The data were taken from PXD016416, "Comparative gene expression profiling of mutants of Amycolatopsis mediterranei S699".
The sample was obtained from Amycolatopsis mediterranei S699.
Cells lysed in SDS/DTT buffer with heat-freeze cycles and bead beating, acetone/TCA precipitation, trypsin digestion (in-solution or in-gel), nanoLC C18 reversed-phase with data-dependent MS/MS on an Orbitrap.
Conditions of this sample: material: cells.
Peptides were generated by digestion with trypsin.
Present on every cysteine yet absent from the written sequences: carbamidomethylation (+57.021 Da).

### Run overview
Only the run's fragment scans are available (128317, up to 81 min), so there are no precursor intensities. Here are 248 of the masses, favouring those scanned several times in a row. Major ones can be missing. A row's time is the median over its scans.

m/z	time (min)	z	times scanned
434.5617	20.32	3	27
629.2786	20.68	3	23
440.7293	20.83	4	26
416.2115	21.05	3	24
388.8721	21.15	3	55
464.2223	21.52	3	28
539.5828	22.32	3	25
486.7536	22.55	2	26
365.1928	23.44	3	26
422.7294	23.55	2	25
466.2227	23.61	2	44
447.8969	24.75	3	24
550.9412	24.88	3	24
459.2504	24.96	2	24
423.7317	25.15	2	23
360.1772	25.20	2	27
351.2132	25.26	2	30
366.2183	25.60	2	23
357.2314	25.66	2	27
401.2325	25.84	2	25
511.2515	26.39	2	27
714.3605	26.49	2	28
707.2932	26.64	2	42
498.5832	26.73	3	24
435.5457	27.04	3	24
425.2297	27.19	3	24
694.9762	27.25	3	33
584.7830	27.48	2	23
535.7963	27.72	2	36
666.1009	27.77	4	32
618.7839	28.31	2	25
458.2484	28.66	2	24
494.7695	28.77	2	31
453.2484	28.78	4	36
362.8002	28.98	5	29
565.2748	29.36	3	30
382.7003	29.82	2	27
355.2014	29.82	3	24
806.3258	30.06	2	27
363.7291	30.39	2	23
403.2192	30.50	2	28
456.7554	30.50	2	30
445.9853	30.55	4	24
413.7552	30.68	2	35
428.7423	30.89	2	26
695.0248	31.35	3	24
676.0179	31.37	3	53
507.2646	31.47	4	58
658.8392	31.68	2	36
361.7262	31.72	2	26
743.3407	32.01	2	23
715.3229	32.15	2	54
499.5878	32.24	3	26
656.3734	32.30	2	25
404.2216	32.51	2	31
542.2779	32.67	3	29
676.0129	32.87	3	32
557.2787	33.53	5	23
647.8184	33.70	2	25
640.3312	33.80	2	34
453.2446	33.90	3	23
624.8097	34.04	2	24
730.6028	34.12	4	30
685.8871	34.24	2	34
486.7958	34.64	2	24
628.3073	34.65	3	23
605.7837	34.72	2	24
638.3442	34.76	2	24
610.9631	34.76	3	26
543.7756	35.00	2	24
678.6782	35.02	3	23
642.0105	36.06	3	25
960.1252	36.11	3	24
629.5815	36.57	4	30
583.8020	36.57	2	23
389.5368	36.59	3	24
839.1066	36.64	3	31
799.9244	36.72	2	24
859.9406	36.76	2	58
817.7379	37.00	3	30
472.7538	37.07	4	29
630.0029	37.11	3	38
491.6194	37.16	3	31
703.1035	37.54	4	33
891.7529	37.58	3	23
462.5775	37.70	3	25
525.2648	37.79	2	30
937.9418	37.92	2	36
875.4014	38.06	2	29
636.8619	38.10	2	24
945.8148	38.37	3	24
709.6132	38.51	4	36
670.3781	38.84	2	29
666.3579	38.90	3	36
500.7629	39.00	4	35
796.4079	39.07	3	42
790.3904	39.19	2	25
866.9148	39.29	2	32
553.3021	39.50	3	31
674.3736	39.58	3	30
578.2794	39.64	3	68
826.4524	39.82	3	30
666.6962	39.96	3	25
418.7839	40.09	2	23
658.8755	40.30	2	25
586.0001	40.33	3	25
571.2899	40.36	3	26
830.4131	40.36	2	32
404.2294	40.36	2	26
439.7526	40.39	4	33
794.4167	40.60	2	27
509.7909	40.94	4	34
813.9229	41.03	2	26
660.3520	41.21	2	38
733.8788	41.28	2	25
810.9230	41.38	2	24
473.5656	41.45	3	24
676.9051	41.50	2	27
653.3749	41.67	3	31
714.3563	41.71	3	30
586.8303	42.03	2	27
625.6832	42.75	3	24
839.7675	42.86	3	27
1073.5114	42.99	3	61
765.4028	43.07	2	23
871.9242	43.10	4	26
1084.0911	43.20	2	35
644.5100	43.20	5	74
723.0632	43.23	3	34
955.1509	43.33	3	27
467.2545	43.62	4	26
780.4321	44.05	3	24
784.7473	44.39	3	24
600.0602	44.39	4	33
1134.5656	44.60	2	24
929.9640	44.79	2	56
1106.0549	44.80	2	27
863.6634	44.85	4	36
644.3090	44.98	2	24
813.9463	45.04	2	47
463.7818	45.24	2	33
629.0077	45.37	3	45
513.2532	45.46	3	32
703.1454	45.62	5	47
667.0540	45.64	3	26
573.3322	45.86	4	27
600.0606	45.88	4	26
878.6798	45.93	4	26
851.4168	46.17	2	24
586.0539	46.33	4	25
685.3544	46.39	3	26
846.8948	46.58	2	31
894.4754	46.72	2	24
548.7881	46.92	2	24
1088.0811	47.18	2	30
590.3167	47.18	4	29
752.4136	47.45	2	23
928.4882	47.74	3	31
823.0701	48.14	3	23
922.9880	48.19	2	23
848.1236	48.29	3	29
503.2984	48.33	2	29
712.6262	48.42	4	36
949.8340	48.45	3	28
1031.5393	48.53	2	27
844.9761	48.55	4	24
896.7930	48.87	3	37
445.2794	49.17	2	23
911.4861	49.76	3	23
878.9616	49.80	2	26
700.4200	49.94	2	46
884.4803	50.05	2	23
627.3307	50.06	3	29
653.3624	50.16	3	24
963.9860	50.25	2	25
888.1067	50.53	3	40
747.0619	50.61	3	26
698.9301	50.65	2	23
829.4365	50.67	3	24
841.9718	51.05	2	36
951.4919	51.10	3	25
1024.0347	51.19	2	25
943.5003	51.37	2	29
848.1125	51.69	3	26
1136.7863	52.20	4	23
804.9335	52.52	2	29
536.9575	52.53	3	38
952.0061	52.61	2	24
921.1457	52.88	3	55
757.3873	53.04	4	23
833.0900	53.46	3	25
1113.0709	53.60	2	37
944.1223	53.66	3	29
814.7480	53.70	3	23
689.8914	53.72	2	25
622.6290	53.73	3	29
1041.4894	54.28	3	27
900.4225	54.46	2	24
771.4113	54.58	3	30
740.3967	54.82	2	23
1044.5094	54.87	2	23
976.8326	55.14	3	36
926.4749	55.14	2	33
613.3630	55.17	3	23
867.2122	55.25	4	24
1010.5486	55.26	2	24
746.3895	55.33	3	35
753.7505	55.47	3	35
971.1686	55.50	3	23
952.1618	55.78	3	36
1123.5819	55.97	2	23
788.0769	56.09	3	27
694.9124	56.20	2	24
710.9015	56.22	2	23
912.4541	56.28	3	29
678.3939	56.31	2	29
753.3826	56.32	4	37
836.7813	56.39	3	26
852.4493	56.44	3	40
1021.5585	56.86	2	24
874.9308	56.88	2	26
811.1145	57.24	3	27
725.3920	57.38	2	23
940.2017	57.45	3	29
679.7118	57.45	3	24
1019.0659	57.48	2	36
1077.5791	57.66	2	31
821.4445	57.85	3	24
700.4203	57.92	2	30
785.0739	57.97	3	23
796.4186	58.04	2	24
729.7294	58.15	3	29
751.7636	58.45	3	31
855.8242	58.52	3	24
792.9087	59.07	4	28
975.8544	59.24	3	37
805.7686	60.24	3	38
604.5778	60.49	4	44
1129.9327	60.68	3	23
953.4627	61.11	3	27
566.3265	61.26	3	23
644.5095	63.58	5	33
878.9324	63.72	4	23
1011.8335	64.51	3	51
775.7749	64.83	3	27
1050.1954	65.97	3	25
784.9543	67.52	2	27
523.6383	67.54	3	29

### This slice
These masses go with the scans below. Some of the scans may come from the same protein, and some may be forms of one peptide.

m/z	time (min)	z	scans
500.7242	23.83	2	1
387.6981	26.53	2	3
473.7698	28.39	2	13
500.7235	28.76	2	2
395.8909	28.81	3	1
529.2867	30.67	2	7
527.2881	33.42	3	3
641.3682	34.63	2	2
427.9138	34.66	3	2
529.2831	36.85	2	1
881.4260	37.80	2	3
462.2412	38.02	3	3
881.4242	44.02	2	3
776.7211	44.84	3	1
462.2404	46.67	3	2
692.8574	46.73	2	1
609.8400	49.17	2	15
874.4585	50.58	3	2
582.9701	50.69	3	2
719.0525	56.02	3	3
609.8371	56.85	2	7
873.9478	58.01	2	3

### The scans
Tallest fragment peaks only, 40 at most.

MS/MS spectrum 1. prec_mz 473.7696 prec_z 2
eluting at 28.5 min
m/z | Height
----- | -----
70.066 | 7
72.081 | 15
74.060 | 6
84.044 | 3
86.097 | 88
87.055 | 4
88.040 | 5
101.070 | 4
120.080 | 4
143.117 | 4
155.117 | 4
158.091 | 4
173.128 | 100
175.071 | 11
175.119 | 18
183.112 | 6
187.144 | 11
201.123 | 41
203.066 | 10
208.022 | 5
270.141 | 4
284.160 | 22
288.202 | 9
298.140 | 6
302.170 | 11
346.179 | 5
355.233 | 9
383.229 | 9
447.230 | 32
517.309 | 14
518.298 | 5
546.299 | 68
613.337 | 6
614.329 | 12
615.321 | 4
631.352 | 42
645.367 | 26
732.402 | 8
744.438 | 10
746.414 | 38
Explained peaks: y1 at 175.119, y3 at 346.179, y4 at 447.230, y5 at 546.299, y6 at 645.367, y7 at 746.414, b2 at 201.123, b3 at 302.170, y1-NH3 at 158.091, b2-H2O at 183.112, b3-H2O at 284.160, b4-H2O at 383.229, a2 at 173.128, immonium V at 72.081, immonium T at 74.060, immonium L/I at 86.097, immonium N at 87.055
Candidate: SLTVVTNGR
Assignment confidence: 0.99
Next best: nothing close

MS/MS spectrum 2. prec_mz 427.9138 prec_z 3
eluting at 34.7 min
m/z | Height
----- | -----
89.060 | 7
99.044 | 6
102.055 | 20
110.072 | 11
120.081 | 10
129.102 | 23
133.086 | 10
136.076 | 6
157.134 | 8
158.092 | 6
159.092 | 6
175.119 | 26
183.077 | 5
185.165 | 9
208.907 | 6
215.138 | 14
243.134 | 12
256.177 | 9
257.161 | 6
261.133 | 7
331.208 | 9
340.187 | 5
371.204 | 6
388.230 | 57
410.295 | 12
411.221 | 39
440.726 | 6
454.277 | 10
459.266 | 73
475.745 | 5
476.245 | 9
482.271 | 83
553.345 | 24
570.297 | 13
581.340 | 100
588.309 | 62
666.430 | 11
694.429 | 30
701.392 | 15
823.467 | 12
Explained peaks: y1 at 175.119, y3 at 331.208, y4 at 388.230, y5 at 459.266, y6 at 588.309, y7 at 701.392, b2 at 256.177, b4 at 482.271, b5 at 581.340, b6 at 694.429, b7 at 823.467, y1-NH3 at 158.092, y2-NH3 at 257.161, y4-NH3 at 371.204, y6-H2O at 570.297, b2-NH3²⁺ at 120.081, a4 at 454.277, a5 at 553.345, a6 at 666.430, internal-LE-CO at 215.138, internal-LE at 243.134, immonium E at 102.055
Candidate: RVPEVLEAGGVR
Assignment confidence: 0.99
Next best: nothing close

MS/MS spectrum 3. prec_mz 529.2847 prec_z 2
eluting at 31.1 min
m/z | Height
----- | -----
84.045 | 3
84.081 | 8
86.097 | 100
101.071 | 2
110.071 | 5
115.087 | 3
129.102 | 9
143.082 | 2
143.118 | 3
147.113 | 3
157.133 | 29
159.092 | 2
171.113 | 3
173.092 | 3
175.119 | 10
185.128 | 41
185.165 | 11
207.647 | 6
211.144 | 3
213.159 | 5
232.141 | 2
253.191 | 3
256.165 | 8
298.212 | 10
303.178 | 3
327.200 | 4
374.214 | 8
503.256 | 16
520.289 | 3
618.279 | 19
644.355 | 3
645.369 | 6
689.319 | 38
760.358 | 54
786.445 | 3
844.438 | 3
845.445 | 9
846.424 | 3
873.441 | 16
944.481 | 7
Explained peaks: y1 at 175.119, y2 at 232.141, y3 at 303.178, y4 at 374.214, y5 at 503.256, y6 at 618.279, y7 at 689.319, y8 at 760.358, y9 at 873.441, y10 at 944.481, b2 at 185.128, b3 at 298.212, a2 at 157.133, internal-AA-CO at 115.087, internal-AA at 143.082, internal-AIA at 256.165, internal-AIAA at 327.200, immonium E-H2O at 84.045, immonium L/I at 86.097
Candidate: LAIAADEAAGR
Assignment confidence: 0.99
Next best: nothing close

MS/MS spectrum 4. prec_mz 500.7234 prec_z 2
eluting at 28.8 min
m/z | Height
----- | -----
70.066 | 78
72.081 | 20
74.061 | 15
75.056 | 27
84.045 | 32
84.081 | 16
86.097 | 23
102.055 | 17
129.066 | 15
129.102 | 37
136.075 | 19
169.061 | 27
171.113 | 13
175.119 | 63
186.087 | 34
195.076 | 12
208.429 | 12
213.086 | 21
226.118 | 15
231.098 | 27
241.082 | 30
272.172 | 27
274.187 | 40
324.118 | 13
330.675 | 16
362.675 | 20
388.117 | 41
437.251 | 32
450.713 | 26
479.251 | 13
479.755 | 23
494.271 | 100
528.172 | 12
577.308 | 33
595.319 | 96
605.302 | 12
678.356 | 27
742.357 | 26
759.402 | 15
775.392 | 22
Explained peaks: y1 at 175.119, y2 at 274.187, y3 at 437.251, y4 at 494.271, y5 at 595.319, y6 at 742.357, y5-H2O at 577.308, y6-CH4SO at 678.356, y6-H2O²⁺ at 362.675, b2-H2O at 241.082, b3-H2O at 388.117, a1 at 102.055, a2 at 231.098, immonium V at 72.081, immonium T at 74.061, immonium E-H2O at 84.045, immonium Y at 136.075
Candidate: EEM[Oxidation]TGYVR
Assignment confidence: 0.99
Next best: nothing close

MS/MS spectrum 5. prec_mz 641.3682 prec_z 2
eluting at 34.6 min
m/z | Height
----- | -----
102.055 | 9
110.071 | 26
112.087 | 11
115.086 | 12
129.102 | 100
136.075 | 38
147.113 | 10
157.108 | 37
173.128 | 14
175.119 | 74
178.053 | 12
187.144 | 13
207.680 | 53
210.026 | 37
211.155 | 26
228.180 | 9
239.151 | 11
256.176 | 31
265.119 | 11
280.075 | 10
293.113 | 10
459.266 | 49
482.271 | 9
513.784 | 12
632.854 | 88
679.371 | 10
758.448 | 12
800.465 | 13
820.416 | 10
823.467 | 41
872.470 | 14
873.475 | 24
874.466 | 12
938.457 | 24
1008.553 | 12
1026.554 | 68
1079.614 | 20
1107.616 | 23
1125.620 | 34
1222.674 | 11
The same neutral mass as scan 2, at another charge and at about the same time. Shared peaks include that scan's b2, b4, b7, y1 and y5.
Explained peaks: y1 at 175.119, y5 at 459.266, y8 at 800.465, y10 at 1026.554, y10²⁺ at 513.784, y11 at 1125.620, b2 at 256.176, b4 at 482.271, b7 at 823.467, b10 at 1008.553, b11 at 1107.616, y1-H2O at 157.108, b2-NH3 at 239.151, a2 at 228.180, a11 at 1079.614, precursor-NH3²⁺ at 632.854, immonium E at 102.055, immonium R-NH3 at 112.087
Candidate: RVPEVLEAGGVR
Assignment confidence: 0.99
Next best: nothing close

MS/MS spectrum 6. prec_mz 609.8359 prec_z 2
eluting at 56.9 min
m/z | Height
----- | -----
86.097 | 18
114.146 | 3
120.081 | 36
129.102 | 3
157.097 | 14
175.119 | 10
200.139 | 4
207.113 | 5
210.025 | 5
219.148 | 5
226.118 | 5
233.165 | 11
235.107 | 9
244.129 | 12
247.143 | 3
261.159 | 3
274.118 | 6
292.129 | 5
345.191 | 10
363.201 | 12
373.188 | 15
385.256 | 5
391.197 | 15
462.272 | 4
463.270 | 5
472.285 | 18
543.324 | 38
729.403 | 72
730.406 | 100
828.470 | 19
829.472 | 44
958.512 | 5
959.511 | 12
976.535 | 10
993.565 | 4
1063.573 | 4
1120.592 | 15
Explained peaks: y1 at 175.119, y3 at 385.256, y4 at 472.285, y5 at 543.324, y6 at 729.403, y7 at 828.470, b2 at 157.097, b3 at 244.129, b4 at 391.197, y8-NH3 at 958.512, b3-H2O at 226.118, b4-H2O at 373.188, a2 at 129.102, a4 at 363.201, internal-SF-CO at 207.113, internal-FV-CO at 219.148, internal-SF at 235.107, internal-FV at 247.143, internal-GSF-H2O at 274.118, internal-GSF at 292.129, immonium L/I at 86.097, immonium F at 120.081
Candidate: VGSFVWASPLR
Assignment confidence: 0.99
Next best: nothing close

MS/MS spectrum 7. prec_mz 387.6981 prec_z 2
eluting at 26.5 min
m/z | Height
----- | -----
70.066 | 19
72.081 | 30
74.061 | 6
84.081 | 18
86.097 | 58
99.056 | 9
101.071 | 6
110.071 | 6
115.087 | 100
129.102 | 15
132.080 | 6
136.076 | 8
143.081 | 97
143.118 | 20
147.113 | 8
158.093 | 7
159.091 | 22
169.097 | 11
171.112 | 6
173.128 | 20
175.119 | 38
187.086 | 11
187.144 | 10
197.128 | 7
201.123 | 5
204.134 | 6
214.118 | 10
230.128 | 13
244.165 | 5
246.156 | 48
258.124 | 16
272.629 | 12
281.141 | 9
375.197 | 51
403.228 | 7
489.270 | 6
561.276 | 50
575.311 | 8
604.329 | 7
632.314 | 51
Explained peaks: y1 at 175.119, y2 at 246.156, y3 at 375.197, y4 at 561.276, y4²⁺ at 281.141, y5 at 632.314, b2 at 143.081, b3 at 214.118, y1-NH3 at 158.093, y4-NH3²⁺ at 272.629, a2 at 115.087, internal-AW-CO at 230.128, internal-AW at 258.124, immonium W at 159.091
Candidate: AAAWEAR
Assignment confidence: 0.99
Next best: nothing close

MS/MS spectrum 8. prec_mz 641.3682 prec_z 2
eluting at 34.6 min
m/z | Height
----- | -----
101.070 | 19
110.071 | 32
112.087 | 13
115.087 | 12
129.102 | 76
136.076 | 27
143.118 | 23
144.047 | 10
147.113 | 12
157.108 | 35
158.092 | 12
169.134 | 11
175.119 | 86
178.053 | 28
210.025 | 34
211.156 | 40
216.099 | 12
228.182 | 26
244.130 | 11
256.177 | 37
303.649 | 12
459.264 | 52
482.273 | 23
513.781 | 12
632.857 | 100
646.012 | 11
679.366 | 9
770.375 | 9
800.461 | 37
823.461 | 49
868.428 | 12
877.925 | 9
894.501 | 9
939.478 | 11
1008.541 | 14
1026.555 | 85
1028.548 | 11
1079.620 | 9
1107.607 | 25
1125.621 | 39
The same precursor as scan 5 and at about the same time. Recurring here: scan 5's b10, b11, y1, y5, y8, y10, y10²⁺ and y11.
Explained peaks: y1 at 175.119, y5 at 459.264, y8 at 800.461, y10 at 1026.555, y10²⁺ at 513.781, y11 at 1125.621, b2 at 256.177, b4 at 482.273, b7 at 823.461, b8 at 894.501, b10 at 1008.541, b11 at 1107.607, y1-H2O at 157.108, y1-NH3 at 158.092, a2 at 228.182, a11 at 1079.620, precursor-NH3²⁺ at 632.857, immonium R-NH3 at 112.087
Candidate: RVPEVLEAGGVR
Assignment confidence: 0.99
Next best: nothing close

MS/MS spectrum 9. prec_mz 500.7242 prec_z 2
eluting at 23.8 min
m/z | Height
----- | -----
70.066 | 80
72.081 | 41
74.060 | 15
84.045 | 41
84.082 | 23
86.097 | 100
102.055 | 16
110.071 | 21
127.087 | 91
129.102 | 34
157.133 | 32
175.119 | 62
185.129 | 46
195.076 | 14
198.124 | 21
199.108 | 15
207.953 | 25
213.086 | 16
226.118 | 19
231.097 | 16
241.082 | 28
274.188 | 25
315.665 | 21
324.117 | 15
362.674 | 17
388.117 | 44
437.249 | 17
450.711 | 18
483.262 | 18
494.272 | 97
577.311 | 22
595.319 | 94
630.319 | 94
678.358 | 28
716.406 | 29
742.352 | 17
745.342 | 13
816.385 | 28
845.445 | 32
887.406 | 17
Same precursor as scan 4, but 5 min earlier. Recurring here: scan 4's y1, y2, y3, y4, y5 and y6.
Explained peaks: y1 at 175.119, y2 at 274.188, y3 at 437.249, y4 at 494.272, y5 at 595.319, y6 at 742.352, y5-H2O at 577.311, y6-CH4SO at 678.358, y6-H2O²⁺ at 362.674, b2-H2O at 241.082, b3-H2O at 388.117, a1 at 102.055, a2 at 231.097, immonium V at 72.081, immonium T at 74.060, immonium E-H2O at 84.045
Candidate: EEM[Oxidation]TGYVR
Assignment confidence: 0.99
Next best: nothing close

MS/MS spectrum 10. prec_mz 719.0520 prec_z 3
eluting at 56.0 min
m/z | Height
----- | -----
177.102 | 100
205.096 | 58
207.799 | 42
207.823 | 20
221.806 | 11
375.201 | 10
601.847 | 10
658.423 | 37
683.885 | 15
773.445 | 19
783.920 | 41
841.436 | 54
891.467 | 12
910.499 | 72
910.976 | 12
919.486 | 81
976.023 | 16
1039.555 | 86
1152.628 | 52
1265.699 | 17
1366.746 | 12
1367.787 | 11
Explained peaks: y6 at 658.423, y7 at 773.445, y8 at 910.499, y9 at 1039.555, y10 at 1152.628, y11 at 1265.699, y12 at 1366.746, y12²⁺ at 683.885, y14²⁺ at 783.920, y15²⁺ at 841.436, y17²⁺ at 919.486, y18²⁺ at 976.023, b2 at 205.096, b4 at 375.201, y17-NH3²⁺ at 910.976, a2 at 177.102
Candidate: GFIGVDAETLIEHDSLGLLR
Assignment confidence: 0.99
Next best: nothing close

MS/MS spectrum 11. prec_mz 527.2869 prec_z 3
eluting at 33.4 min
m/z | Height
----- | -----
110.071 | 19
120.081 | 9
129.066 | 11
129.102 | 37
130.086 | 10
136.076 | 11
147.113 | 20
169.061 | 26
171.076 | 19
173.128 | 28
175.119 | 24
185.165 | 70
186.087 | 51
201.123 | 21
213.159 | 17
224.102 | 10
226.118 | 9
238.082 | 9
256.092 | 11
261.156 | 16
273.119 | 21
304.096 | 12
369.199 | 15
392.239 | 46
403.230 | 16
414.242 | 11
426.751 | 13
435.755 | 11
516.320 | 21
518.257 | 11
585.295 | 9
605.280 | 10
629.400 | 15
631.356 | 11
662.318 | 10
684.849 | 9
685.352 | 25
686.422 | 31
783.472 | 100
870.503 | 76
Explained peaks: y1 at 147.113, y2 at 261.156, b2 at 213.159, y1-H2O at 129.102, y1-NH3 at 130.086, y9-NH3²⁺ at 518.257, a2 at 185.165, immonium H at 110.071
Candidate: LVTVDNHEVQLANK
Assignment confidence: 0.60
Next best: nothing close

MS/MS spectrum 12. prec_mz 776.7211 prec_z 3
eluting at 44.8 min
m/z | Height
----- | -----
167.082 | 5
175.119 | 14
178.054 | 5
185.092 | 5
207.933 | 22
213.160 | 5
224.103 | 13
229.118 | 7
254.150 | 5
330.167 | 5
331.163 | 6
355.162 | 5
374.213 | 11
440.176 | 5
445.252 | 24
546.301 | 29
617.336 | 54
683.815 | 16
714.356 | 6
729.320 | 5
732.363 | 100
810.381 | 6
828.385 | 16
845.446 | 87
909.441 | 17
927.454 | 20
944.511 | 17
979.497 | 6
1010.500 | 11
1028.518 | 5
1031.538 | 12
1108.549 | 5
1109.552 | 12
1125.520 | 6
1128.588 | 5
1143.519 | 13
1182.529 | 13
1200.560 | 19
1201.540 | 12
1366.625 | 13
Explained peaks: y1 at 175.119, y3 at 374.213, y4 at 445.252, y5 at 546.301, y6 at 617.336, y7 at 732.363, y8 at 845.446, y9 at 944.511, y10 at 1031.538, y11 at 1128.588, b6 at 729.320, b7 at 828.385, b8 at 927.454, b9 at 1028.518, b10 at 1143.519, b11 at 1200.560, y7-H2O at 714.356, b7-H2O at 810.381, b8-H2O at 909.441, b9-H2O at 1010.500, b10-H2O at 1125.520, b11-H2O at 1182.529, b13-H2O at 1366.625, b13-H2O²⁺ at 683.815, internal-PS-H2O at 167.082, internal-PS at 185.092, internal-VL at 213.160, internal-LD at 229.118
Candidate: EGYEIHVVTDGPSVLDATAAQR
Assignment confidence: 0.99
Next best: nothing close

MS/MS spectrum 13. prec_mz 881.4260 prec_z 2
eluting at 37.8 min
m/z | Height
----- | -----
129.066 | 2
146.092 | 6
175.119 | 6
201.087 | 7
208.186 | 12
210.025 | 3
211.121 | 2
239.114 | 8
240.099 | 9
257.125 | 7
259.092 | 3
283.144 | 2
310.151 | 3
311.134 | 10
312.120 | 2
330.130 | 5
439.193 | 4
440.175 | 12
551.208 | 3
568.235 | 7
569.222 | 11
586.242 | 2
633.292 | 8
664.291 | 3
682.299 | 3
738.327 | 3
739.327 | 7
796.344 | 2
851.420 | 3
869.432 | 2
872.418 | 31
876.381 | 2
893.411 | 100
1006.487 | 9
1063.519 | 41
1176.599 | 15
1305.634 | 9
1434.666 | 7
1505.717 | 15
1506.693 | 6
Explained peaks: y1 at 175.119, y6 at 633.292, y7 at 796.344, y8 at 893.411, y9 at 1006.487, y10 at 1063.519, y11 at 1176.599, y12 at 1305.634, y13 at 1434.666, y14 at 1505.717, b2 at 257.125, b5 at 586.242, b8 at 869.432, y8-NH3 at 876.381, b2-H2O at 239.114, b2-NH3 at 240.099, b3-H2O at 310.151, b3-NH3 at 311.134, b4-H2O at 439.193, b4-NH3 at 440.175, b5-H2O at 568.235, b5-NH3 at 569.222, b6-NH3 at 682.299, b7-H2O at 738.327, b7-NH3 at 739.327, b8-H2O at 851.420, precursor-H2O²⁺ at 872.418, internal-AE at 201.087, internal-EE at 259.092, internal-AEE at 330.130
Candidate: QQAEELGLPYGSGQER
Assignment confidence: 0.99
Next best: nothing close

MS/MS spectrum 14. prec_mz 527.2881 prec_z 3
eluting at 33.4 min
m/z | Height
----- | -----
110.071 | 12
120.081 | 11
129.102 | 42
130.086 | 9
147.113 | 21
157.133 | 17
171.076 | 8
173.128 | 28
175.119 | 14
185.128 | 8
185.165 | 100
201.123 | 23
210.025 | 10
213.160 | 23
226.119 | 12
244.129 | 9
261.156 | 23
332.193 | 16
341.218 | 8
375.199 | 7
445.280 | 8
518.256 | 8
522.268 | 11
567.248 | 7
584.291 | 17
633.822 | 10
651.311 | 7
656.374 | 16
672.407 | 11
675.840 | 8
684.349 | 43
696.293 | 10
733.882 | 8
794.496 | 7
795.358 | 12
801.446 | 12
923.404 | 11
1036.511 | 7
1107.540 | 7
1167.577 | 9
Explained peaks: y1 at 147.113, y2 at 261.156, y3 at 332.193, y4 at 445.280, y6 at 672.407, y7 at 801.446, y10 at 1167.577, y10²⁺ at 584.291, y11²⁺ at 633.822, y12²⁺ at 684.349, y13²⁺ at 733.882, b2 at 213.160, y1-H2O at 129.102, y1-NH3 at 130.086, y2-NH3 at 244.129, y12-NH3²⁺ at 675.840, a2 at 185.165, internal-LA-CO at 157.133, internal-VT-CO at 173.128, internal-LA at 185.128, internal-VT at 201.123, internal-VQL at 341.218, immonium H at 110.071
Candidate: LVTVDNHEVQLANK
Assignment confidence: 0.99
Next best: nothing close

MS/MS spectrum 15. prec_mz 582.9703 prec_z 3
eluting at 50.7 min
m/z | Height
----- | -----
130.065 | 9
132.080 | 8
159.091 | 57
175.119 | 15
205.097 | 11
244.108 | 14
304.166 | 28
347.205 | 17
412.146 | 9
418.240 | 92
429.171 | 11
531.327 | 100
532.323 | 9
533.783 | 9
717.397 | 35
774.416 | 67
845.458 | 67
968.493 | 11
Explained peaks: y1 at 175.119, y3 at 347.205, y4 at 418.240, y5 at 531.327, y6 at 717.397, y7 at 774.416, y8 at 845.458, b2 at 205.097, b3 at 304.166, internal-GW at 244.108, immonium W at 159.091
Candidate: FGVVAGANDAAGWLATAR
Assignment confidence: 0.99
Next best: nothing close

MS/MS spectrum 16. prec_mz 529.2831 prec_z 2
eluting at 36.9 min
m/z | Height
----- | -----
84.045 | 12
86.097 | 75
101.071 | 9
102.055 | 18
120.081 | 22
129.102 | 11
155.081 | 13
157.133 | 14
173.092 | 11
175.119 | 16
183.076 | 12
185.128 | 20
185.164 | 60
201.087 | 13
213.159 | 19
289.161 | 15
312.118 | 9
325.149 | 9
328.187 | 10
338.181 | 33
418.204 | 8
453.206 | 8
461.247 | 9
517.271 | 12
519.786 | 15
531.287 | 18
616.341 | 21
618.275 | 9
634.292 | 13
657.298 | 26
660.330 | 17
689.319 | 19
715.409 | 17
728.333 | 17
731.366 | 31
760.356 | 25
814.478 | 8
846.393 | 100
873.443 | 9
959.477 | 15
Same precursor as scan 3, but 6 min later. Recurring here: scan 3's b2, y1, y7, y8 and y9.
Explained peaks: y1 at 175.119, y7 at 689.319, y8 at 760.356, y9 at 873.443, b2 at 185.128, a2 at 157.133, immonium E-H2O at 84.045, immonium L/I at 86.097, immonium E at 102.055
Candidate: LAIAADEAAGR
Assignment confidence: 0.90
Next best: nothing close
Another precursor seems to contribute: VLDAEIENR (2+), giving b2 at 213.159, y2 at 289.161, b3 at 328.187, y3 at 418.204, y4 at 531.287, y5 at 660.330, y6 at 731.366, y7 at 846.393, y8 at 959.477

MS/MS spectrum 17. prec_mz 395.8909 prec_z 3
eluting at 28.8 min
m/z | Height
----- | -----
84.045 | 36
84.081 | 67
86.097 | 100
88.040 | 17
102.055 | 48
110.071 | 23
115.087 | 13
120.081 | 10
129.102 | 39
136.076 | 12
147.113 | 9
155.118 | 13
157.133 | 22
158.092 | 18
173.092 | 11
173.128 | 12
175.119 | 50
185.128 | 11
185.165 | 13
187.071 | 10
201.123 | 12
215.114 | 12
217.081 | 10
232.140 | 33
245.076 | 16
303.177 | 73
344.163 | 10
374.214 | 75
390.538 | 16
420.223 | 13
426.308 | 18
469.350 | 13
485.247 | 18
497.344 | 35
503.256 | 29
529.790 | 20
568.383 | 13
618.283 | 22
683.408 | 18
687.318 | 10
Against scan 3, this peptide measures about 128.10 Da heavier. The peaks in common include that scan's y1, y2, y3, y4, y5 and y6. Moved by the same mass: scan 3's b3 to 426.308 (b4 here).
Explained peaks: y1 at 175.119, y2 at 232.140, y3 at 303.177, y4 at 374.214, y5 at 503.256, y6 at 618.283, b4 at 426.308, b5 at 497.344, b6 at 568.383, b7 at 683.408, y1-NH3 at 158.092, y2-NH3 at 215.114, y5-H2O at 485.247, a5 at 469.350, internal-LA-CO at 157.133, internal-LA at 185.128, internal-AD at 187.071, internal-DE-CO at 217.081, internal-DE at 245.076, immonium E-H2O at 84.045, immonium K-NH3 at 84.081, immonium L/I at 86.097, immonium D at 88.040, immonium E at 102.055
Candidate: KLAIAADEAAGR
Assignment confidence: 0.99
Next best: nothing close

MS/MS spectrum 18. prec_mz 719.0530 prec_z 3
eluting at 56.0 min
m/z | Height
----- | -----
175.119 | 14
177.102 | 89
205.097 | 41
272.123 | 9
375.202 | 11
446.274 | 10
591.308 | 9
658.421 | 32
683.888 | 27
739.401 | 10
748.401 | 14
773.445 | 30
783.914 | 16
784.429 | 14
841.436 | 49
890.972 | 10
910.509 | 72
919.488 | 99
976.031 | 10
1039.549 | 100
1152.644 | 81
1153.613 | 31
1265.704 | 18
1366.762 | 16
The same precursor as scan 10 and at about the same time. Shared peaks include that scan's y10, y11, y12, y12²⁺, y14²⁺, y15²⁺, y17²⁺ and y18²⁺.
Explained peaks: y1 at 175.119, y6 at 658.421, y7 at 773.445, y8 at 910.509, y9 at 1039.549, y10 at 1152.644, y11 at 1265.704, y12 at 1366.762, y12²⁺ at 683.888, y13²⁺ at 748.401, y14²⁺ at 783.914, y15²⁺ at 841.436, y16²⁺ at 890.972, y17²⁺ at 919.488, y18²⁺ at 976.031, b2 at 205.097, b4 at 375.202, y13-H2O²⁺ at 739.401, a2 at 177.102, internal-GVD at 272.123
Candidate: GFIGVDAETLIEHDSLGLLR
Assignment confidence: 0.99
Next best: nothing close

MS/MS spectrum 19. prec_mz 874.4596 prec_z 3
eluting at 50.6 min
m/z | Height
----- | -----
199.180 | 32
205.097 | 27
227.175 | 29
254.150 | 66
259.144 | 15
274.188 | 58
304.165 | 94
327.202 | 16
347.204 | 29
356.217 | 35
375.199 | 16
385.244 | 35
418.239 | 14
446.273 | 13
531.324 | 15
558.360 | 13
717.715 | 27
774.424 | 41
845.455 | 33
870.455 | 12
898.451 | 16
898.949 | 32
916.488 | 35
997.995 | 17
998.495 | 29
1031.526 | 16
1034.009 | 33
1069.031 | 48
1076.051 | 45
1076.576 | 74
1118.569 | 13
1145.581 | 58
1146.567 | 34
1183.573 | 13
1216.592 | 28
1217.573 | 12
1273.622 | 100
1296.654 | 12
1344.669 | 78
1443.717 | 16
Against scan 15, the neutral mass is about 874.47 Da heavier. Recurring here: that scan's y3, y4, y5, y7 and y8.
Explained peaks: y3 at 347.204, y4 at 418.239, y5 at 531.324, y7 at 774.424, y8 at 845.455, y9 at 916.488, y10 at 1031.526, y11 at 1145.581, y12 at 1216.592, y13 at 1273.622, y14 at 1344.669, y15 at 1443.717, internal-FGV at 304.165, internal-GVVA at 327.202
Candidate: M[Oxidation]PQKAFRFGVVAGANDAAGWLATAR
Assignment confidence: 0.90
Next best: nothing close

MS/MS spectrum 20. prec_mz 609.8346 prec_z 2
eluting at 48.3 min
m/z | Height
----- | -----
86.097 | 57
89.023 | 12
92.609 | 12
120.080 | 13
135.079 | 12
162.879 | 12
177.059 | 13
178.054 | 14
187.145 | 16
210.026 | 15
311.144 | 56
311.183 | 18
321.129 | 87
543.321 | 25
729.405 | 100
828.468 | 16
Same precursor as scan 6, but 9 min earlier. Shared peaks include that scan's y5, y6 and y7.
Explained peaks: y5 at 543.321, y6 at 729.405, y7 at 828.468, immonium L/I at 86.097, immonium F at 120.080
Candidate: VGSFVWASPLR
Assignment confidence: 0.90
Next best: nothing close

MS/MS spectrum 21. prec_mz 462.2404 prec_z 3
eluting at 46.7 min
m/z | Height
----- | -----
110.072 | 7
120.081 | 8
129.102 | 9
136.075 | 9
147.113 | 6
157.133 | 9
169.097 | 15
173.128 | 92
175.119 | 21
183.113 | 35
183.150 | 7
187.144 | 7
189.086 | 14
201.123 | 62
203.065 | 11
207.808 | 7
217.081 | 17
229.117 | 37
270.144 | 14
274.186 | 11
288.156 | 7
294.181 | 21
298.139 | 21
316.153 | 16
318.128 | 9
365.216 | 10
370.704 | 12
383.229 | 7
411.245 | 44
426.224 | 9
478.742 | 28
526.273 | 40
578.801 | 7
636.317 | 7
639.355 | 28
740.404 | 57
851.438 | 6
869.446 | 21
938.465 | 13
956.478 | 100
Explained peaks: y1 at 175.119, y2 at 274.186, y3 at 411.245, y4 at 526.273, y5 at 639.355, y6 at 740.404, y6²⁺ at 370.704, y7 at 869.446, y8 at 956.478, y8²⁺ at 478.742, y10²⁺ at 578.801, y11²⁺ at 636.317, b2 at 229.117, b3 at 316.153, y7-H2O at 851.438, y7-H2O²⁺ at 426.224, y8-H2O at 938.465, b3-H2O at 298.139, a2 at 201.123, a3 at 288.156, internal-SE-CO at 189.086, internal-DS at 203.065, internal-SE at 217.081, internal-SET at 318.128, immonium H at 110.072
Candidate: LDSISETIDHVR
Assignment confidence: 0.99
Next best: nothing close

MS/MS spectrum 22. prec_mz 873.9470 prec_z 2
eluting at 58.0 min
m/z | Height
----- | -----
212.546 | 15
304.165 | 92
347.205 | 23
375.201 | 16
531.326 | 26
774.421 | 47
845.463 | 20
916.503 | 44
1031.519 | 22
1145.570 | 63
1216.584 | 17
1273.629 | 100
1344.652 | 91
Same neutral mass as scan 15, in a different charge state, but 7 min later. The peaks in common include scan 15's b3, y3, y5, y7 and y8.
Explained peaks: y3 at 347.205, y5 at 531.326, y7 at 774.421, y8 at 845.463, y9 at 916.503, y10 at 1031.519, y11 at 1145.570, y13 at 1273.629, y14 at 1344.652, b3 at 304.165, b13 at 1216.584
Candidate: FGVVAGANDAAGWLATAR
Assignment confidence: 0.99
Next best: nothing close

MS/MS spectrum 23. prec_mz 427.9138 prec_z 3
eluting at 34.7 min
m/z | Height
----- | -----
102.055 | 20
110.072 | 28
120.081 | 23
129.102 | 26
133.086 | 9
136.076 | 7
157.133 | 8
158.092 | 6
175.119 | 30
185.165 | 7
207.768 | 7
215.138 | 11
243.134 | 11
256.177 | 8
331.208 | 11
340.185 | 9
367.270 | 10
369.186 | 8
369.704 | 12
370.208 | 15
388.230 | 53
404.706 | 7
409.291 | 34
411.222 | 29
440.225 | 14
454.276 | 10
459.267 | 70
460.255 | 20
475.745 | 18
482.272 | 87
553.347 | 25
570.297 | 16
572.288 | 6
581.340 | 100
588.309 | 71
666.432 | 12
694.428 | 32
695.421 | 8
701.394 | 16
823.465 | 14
Same precursor as scan 2 and at about the same time. Shared peaks include that scan's b6, b7, y1, y3, y4, y5, y6 and y7.
Explained peaks: y1 at 175.119, y3 at 331.208, y4 at 388.230, y5 at 459.267, y6 at 588.309, y7 at 701.394, b2 at 256.177, b4 at 482.272, b5 at 581.340, b6 at 694.428, b7 at 823.465, y1-NH3 at 158.092, y6-H2O at 570.297, b2-NH3²⁺ at 120.081, a4 at 454.276, a5 at 553.347, a6 at 666.432, internal-LE-CO at 215.138, internal-LE at 243.134, immonium E at 102.055
Candidate: RVPEVLEAGGVR
Assignment confidence: 0.99
Next best: nothing close

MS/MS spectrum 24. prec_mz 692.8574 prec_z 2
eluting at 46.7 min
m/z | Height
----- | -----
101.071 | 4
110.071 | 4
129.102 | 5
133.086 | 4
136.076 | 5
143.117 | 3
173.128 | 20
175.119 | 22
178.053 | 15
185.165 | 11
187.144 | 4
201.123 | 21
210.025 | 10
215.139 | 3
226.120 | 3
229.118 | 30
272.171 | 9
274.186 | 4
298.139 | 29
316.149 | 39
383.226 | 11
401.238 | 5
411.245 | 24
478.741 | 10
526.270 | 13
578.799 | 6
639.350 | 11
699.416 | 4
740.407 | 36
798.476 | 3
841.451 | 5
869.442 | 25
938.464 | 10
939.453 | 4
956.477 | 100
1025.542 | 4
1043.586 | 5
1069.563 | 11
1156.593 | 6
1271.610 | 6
The same neutral mass as scan 21, at another charge and at about the same time. The peaks in common include scan 21's y3, y4, y5, y6, y7, y8, y8²⁺ and y10²⁺.
Explained peaks: y1 at 175.119, y2 at 274.186, y3 at 411.245, y4 at 526.270, y5 at 639.350, y6 at 740.407, y7 at 869.442, y8 at 956.477, y8²⁺ at 478.741, y9 at 1069.563, y10 at 1156.593, y10²⁺ at 578.799, y11 at 1271.610, b2 at 229.118, b3 at 316.149, y8-H2O at 938.464, y8-NH3 at 939.453, b3-H2O at 298.139, a2 at 201.123, internal-TI-CO at 187.144, internal-TI at 215.139, immonium H at 110.071
Candidate: LDSISETIDHVR
Assignment confidence: 0.99
Next best: nothing close

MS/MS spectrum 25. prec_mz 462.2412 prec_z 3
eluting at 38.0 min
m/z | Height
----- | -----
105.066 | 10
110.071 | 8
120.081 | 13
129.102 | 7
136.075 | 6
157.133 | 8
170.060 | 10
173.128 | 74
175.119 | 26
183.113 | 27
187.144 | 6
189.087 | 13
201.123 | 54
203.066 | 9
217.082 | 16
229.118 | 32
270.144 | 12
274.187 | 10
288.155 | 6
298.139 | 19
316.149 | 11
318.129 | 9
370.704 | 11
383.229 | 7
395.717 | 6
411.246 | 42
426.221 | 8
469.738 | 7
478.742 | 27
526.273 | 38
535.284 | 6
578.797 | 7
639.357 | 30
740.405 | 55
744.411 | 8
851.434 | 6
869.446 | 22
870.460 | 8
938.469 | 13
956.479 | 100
The same neutral mass as scan 24, at another charge, but 9 min earlier. Shared peaks include that scan's y3, y4, y5, y6, y7, y8, y8²⁺ and y10²⁺.
Explained peaks: y1 at 175.119, y2 at 274.187, y3 at 411.246, y4 at 526.273, y5 at 639.357, y6 at 740.405, y6²⁺ at 370.704, y7 at 869.446, y8 at 956.479, y8²⁺ at 478.742, y9²⁺ at 535.284, y10²⁺ at 578.797, b2 at 229.118, b3 at 316.149, y7-H2O at 851.434, y7-H2O²⁺ at 426.221, y8-H2O at 938.469, y8-H2O²⁺ at 469.738, b3-H2O at 298.139, a2 at 201.123, a3 at 288.155, internal-SE-CO at 189.087, internal-DS at 203.066, internal-SE at 217.082, internal-SET at 318.129, immonium H at 110.071
Candidate: LDSISETIDHVR
Assignment confidence: 0.99
Next best: nothing close

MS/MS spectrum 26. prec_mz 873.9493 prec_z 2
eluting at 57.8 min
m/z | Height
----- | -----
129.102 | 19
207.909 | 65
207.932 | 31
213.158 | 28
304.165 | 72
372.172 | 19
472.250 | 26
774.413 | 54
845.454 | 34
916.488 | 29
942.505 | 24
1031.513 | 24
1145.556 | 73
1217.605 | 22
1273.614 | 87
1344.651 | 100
Same precursor as scan 22 and at about the same time. Shared peaks include that scan's b3, y7, y8, y9, y10, y11, y13 and y14.
Explained peaks: y7 at 774.413, y8 at 845.454, y9 at 916.488, y10 at 1031.513, y11 at 1145.556, y13 at 1273.614, y14 at 1344.651, b3 at 304.165, internal-WLAT at 472.250
Candidate: FGVVAGANDAAGWLATAR
Assignment confidence: 0.90
Next best: nothing close

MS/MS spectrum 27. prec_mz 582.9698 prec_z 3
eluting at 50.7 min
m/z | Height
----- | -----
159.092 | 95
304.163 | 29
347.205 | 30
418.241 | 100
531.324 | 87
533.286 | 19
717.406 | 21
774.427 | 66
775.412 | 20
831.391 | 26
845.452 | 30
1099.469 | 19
The same precursor as scan 15 and at about the same time. Recurring here: scan 15's b3, y3, y4, y5, y6, y7 and y8.
Explained peaks: y3 at 347.205, y4 at 418.241, y5 at 531.324, y6 at 717.406, y7 at 774.427, y8 at 845.452, b3 at 304.163, b9 at 831.391, immonium W at 159.092
Candidate: FGVVAGANDAAGWLATAR
Assignment confidence: 0.90
Next best: nothing close

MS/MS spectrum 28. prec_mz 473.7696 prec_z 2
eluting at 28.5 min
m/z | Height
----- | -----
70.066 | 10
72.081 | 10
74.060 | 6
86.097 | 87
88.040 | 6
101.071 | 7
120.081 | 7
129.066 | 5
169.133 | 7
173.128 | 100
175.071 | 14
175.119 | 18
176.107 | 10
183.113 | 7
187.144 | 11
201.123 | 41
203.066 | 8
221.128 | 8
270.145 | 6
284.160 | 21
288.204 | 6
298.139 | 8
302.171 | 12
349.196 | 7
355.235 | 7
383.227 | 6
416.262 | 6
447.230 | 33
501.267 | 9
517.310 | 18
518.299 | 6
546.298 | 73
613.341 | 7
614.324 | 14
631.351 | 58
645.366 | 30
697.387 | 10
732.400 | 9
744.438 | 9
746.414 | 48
Same precursor as scan 1 and at about the same time. Shared peaks include scan 1's b2, b3, y1, y4, y5, y6 and y7.
Explained peaks: y1 at 175.119, y4 at 447.230, y5 at 546.298, y6 at 645.366, y7 at 746.414, b2 at 201.123, b3 at 302.171, b2-H2O at 183.113, b3-H2O at 284.160, b4-H2O at 383.227, b7-H2O at 697.387, a2 at 173.128, immonium V at 72.081, immonium T at 74.060, immonium L/I at 86.097
Candidate: SLTVVTNGR
Assignment confidence: 0.99
Next best: nothing close
Another precursor seems to contribute: DSINTQLR (2+), giving b2 at 203.066, y2 at 288.204, y3 at 416.262, y4 at 517.310, y5 at 631.351, y6 at 744.438

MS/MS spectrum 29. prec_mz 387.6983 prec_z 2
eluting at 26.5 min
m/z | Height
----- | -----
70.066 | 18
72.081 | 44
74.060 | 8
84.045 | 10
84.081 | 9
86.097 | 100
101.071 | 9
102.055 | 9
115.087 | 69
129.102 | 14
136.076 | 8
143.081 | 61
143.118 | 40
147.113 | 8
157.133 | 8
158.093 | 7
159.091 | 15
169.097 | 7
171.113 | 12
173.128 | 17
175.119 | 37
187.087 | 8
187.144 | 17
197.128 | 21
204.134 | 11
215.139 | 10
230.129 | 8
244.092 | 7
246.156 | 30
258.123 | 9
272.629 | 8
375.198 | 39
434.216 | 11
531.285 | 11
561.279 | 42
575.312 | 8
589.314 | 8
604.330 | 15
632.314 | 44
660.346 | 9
The same precursor as scan 7 and at about the same time. The peaks in common include that scan's b2, y1, y2, y3, y4 and y5.
Explained peaks: y1 at 175.119, y2 at 246.156, y3 at 375.198, y4 at 561.279, y5 at 632.314, b2 at 143.081, y1-NH3 at 158.093, y4-NH3²⁺ at 272.629, a2 at 115.087, internal-AW-CO at 230.129, internal-AW at 258.123, immonium E-H2O at 84.045, immonium E at 102.055, immonium W at 159.091
Candidate: AAAWEAR
Assignment confidence: 0.99
Next best: nothing close

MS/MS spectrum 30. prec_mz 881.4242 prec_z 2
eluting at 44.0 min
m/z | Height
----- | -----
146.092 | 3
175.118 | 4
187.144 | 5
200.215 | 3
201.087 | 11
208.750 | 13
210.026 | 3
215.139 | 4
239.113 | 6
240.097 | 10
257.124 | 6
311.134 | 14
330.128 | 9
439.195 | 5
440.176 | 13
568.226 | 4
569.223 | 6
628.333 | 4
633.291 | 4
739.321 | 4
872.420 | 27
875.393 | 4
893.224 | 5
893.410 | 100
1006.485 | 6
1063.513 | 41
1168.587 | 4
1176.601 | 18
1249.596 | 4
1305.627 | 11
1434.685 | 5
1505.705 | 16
The same precursor as scan 13, but 6 min later. Recurring here: scan 13's y6, y8, y9, y10, y11, y12, y13 and y14.
Explained peaks: y1 at 175.118, y6 at 633.291, y8 at 893.410, y9 at 1006.485, y10 at 1063.513, y11 at 1176.601, y12 at 1305.627, y13 at 1434.685, y14 at 1505.705, b2 at 257.124, y8-H2O at 875.393, b2-H2O at 239.113, b2-NH3 at 240.097, b3-NH3 at 311.134, b4-H2O at 439.195, b4-NH3 at 440.176, b5-H2O at 568.226, b5-NH3 at 569.223, b7-NH3 at 739.321, precursor-H2O²⁺ at 872.420, internal-AE at 201.087, internal-AEE at 330.128
Candidate: QQAEELGLPYGSGQER
Assignment confidence: 0.99
Next best: nothing close

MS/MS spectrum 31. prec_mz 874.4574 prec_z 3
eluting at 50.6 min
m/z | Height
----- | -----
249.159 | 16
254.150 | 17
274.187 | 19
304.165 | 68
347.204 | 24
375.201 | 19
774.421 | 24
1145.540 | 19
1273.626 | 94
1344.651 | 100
The same precursor as scan 19 and at about the same time. Shared peaks include that scan's y3, y7, y13 and y14.
Explained peaks: y3 at 347.204, y7 at 774.421, y13 at 1273.626, y14 at 1344.651, internal-FGV at 304.165
Candidate: M[Oxidation]PQKAFRFGVVAGANDAAGWLATAR
Assignment confidence: 0.60
Next best: nothing close

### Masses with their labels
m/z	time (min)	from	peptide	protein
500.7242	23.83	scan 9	EEM[Oxidation]TGYVR	Coenzyme F420-dependent N5,N10-methenyltetrahydromethanopterin reductase (A0A9R0P1C6)
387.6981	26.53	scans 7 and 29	AAAWEAR	Coenzyme F420-dependent N5,N10-methenyltetrahydromethanopterin reductase (A0A9R0P1C6)
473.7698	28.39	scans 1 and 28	SLTVVTNGR	Coenzyme F420-dependent N5,N10-methenyltetrahydromethanopterin reductase (A0A9R0P1C6)
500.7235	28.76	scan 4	EEM[Oxidation]TGYVR	Coenzyme F420-dependent N5,N10-methenyltetrahydromethanopterin reductase (A0A9R0P1C6)
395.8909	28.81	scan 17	KLAIAADEAAGR	Two-component system response regulator (A0A9R0NRX2)
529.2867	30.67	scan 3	LAIAADEAAGR	Two-component system response regulator (A0A9R0NRX2)
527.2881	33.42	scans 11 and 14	LVTVDNHEVQLANK	Two-component system response regulator (A0A9R0NRX2)
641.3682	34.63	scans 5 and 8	RVPEVLEAGGVR	Two-component system response regulator (A0A9R0NRX2)
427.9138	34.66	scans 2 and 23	RVPEVLEAGGVR	Two-component system response regulator (A0A9R0NRX2)
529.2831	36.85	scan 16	LAIAADEAAGR	Two-component system response regulator (A0A9R0NRX2)
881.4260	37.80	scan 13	QQAEELGLPYGSGQER	Coenzyme F420-dependent N5,N10-methenyltetrahydromethanopterin reductase (A0A9R0P1C6)
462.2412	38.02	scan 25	LDSISETIDHVR	Coenzyme F420-dependent N5,N10-methenyltetrahydromethanopterin reductase (A0A9R0P1C6)
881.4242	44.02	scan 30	QQAEELGLPYGSGQER	Coenzyme F420-dependent N5,N10-methenyltetrahydromethanopterin reductase (A0A9R0P1C6)
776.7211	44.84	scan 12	EGYEIHVVTDGPSVLDATAAQR	Two-component system response regulator (A0A9R0NRX2)
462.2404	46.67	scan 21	LDSISETIDHVR	Coenzyme F420-dependent N5,N10-methenyltetrahydromethanopterin reductase (A0A9R0P1C6)
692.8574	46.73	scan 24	LDSISETIDHVR	Coenzyme F420-dependent N5,N10-methenyltetrahydromethanopterin reductase (A0A9R0P1C6)
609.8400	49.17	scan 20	VGSFVWASPLR	Coenzyme F420-dependent N5,N10-methenyltetrahydromethanopterin reductase (A0A9R0P1C6)
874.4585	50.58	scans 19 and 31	M[Oxidation]PQKAFRFGVVAGANDAAGWLATAR	Coenzyme F420-dependent N5,N10-methenyltetrahydromethanopterin reductase (A0A9R0P1C6)
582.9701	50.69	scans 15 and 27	FGVVAGANDAAGWLATAR	Coenzyme F420-dependent N5,N10-methenyltetrahydromethanopterin reductase (A0A9R0P1C6)
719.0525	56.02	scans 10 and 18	GFIGVDAETLIEHDSLGLLR	Coenzyme F420-dependent N5,N10-methenyltetrahydromethanopterin reductase (A0A9R0P1C6)
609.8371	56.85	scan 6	VGSFVWASPLR	Coenzyme F420-dependent N5,N10-methenyltetrahydromethanopterin reductase (A0A9R0P1C6)
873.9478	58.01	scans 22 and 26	FGVVAGANDAAGWLATAR	Coenzyme F420-dependent N5,N10-methenyltetrahydromethanopterin reductase (A0A9R0P1C6)

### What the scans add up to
- Scans 1, 4, 6, 7, 9, 10, 13, 15, 18, 19, 20, 21, 22, 24, 25, 26, 27, 28, 29 and 30: 9 peptides of Coenzyme F420-dependent N5,N10-methenyltetrahydromethanopterin reductase (RAM_30115, A0A9R0P1C6). These scans cover residues 1-25, 62-72, 76-91, 105-132, 173-180 and 210-229 of its 271 residues. Scan 31 may belong here too.
- Scans 2, 3, 5, 8, 12, 14, 16, 17 and 23: 5 peptides of Two-component system response regulator (RAM_04990, A0A9R0NRX2). These scans cover residues 22-43, 118-129, 136-149 and 196-207 of its 231 residues. Scan 11 may belong here too.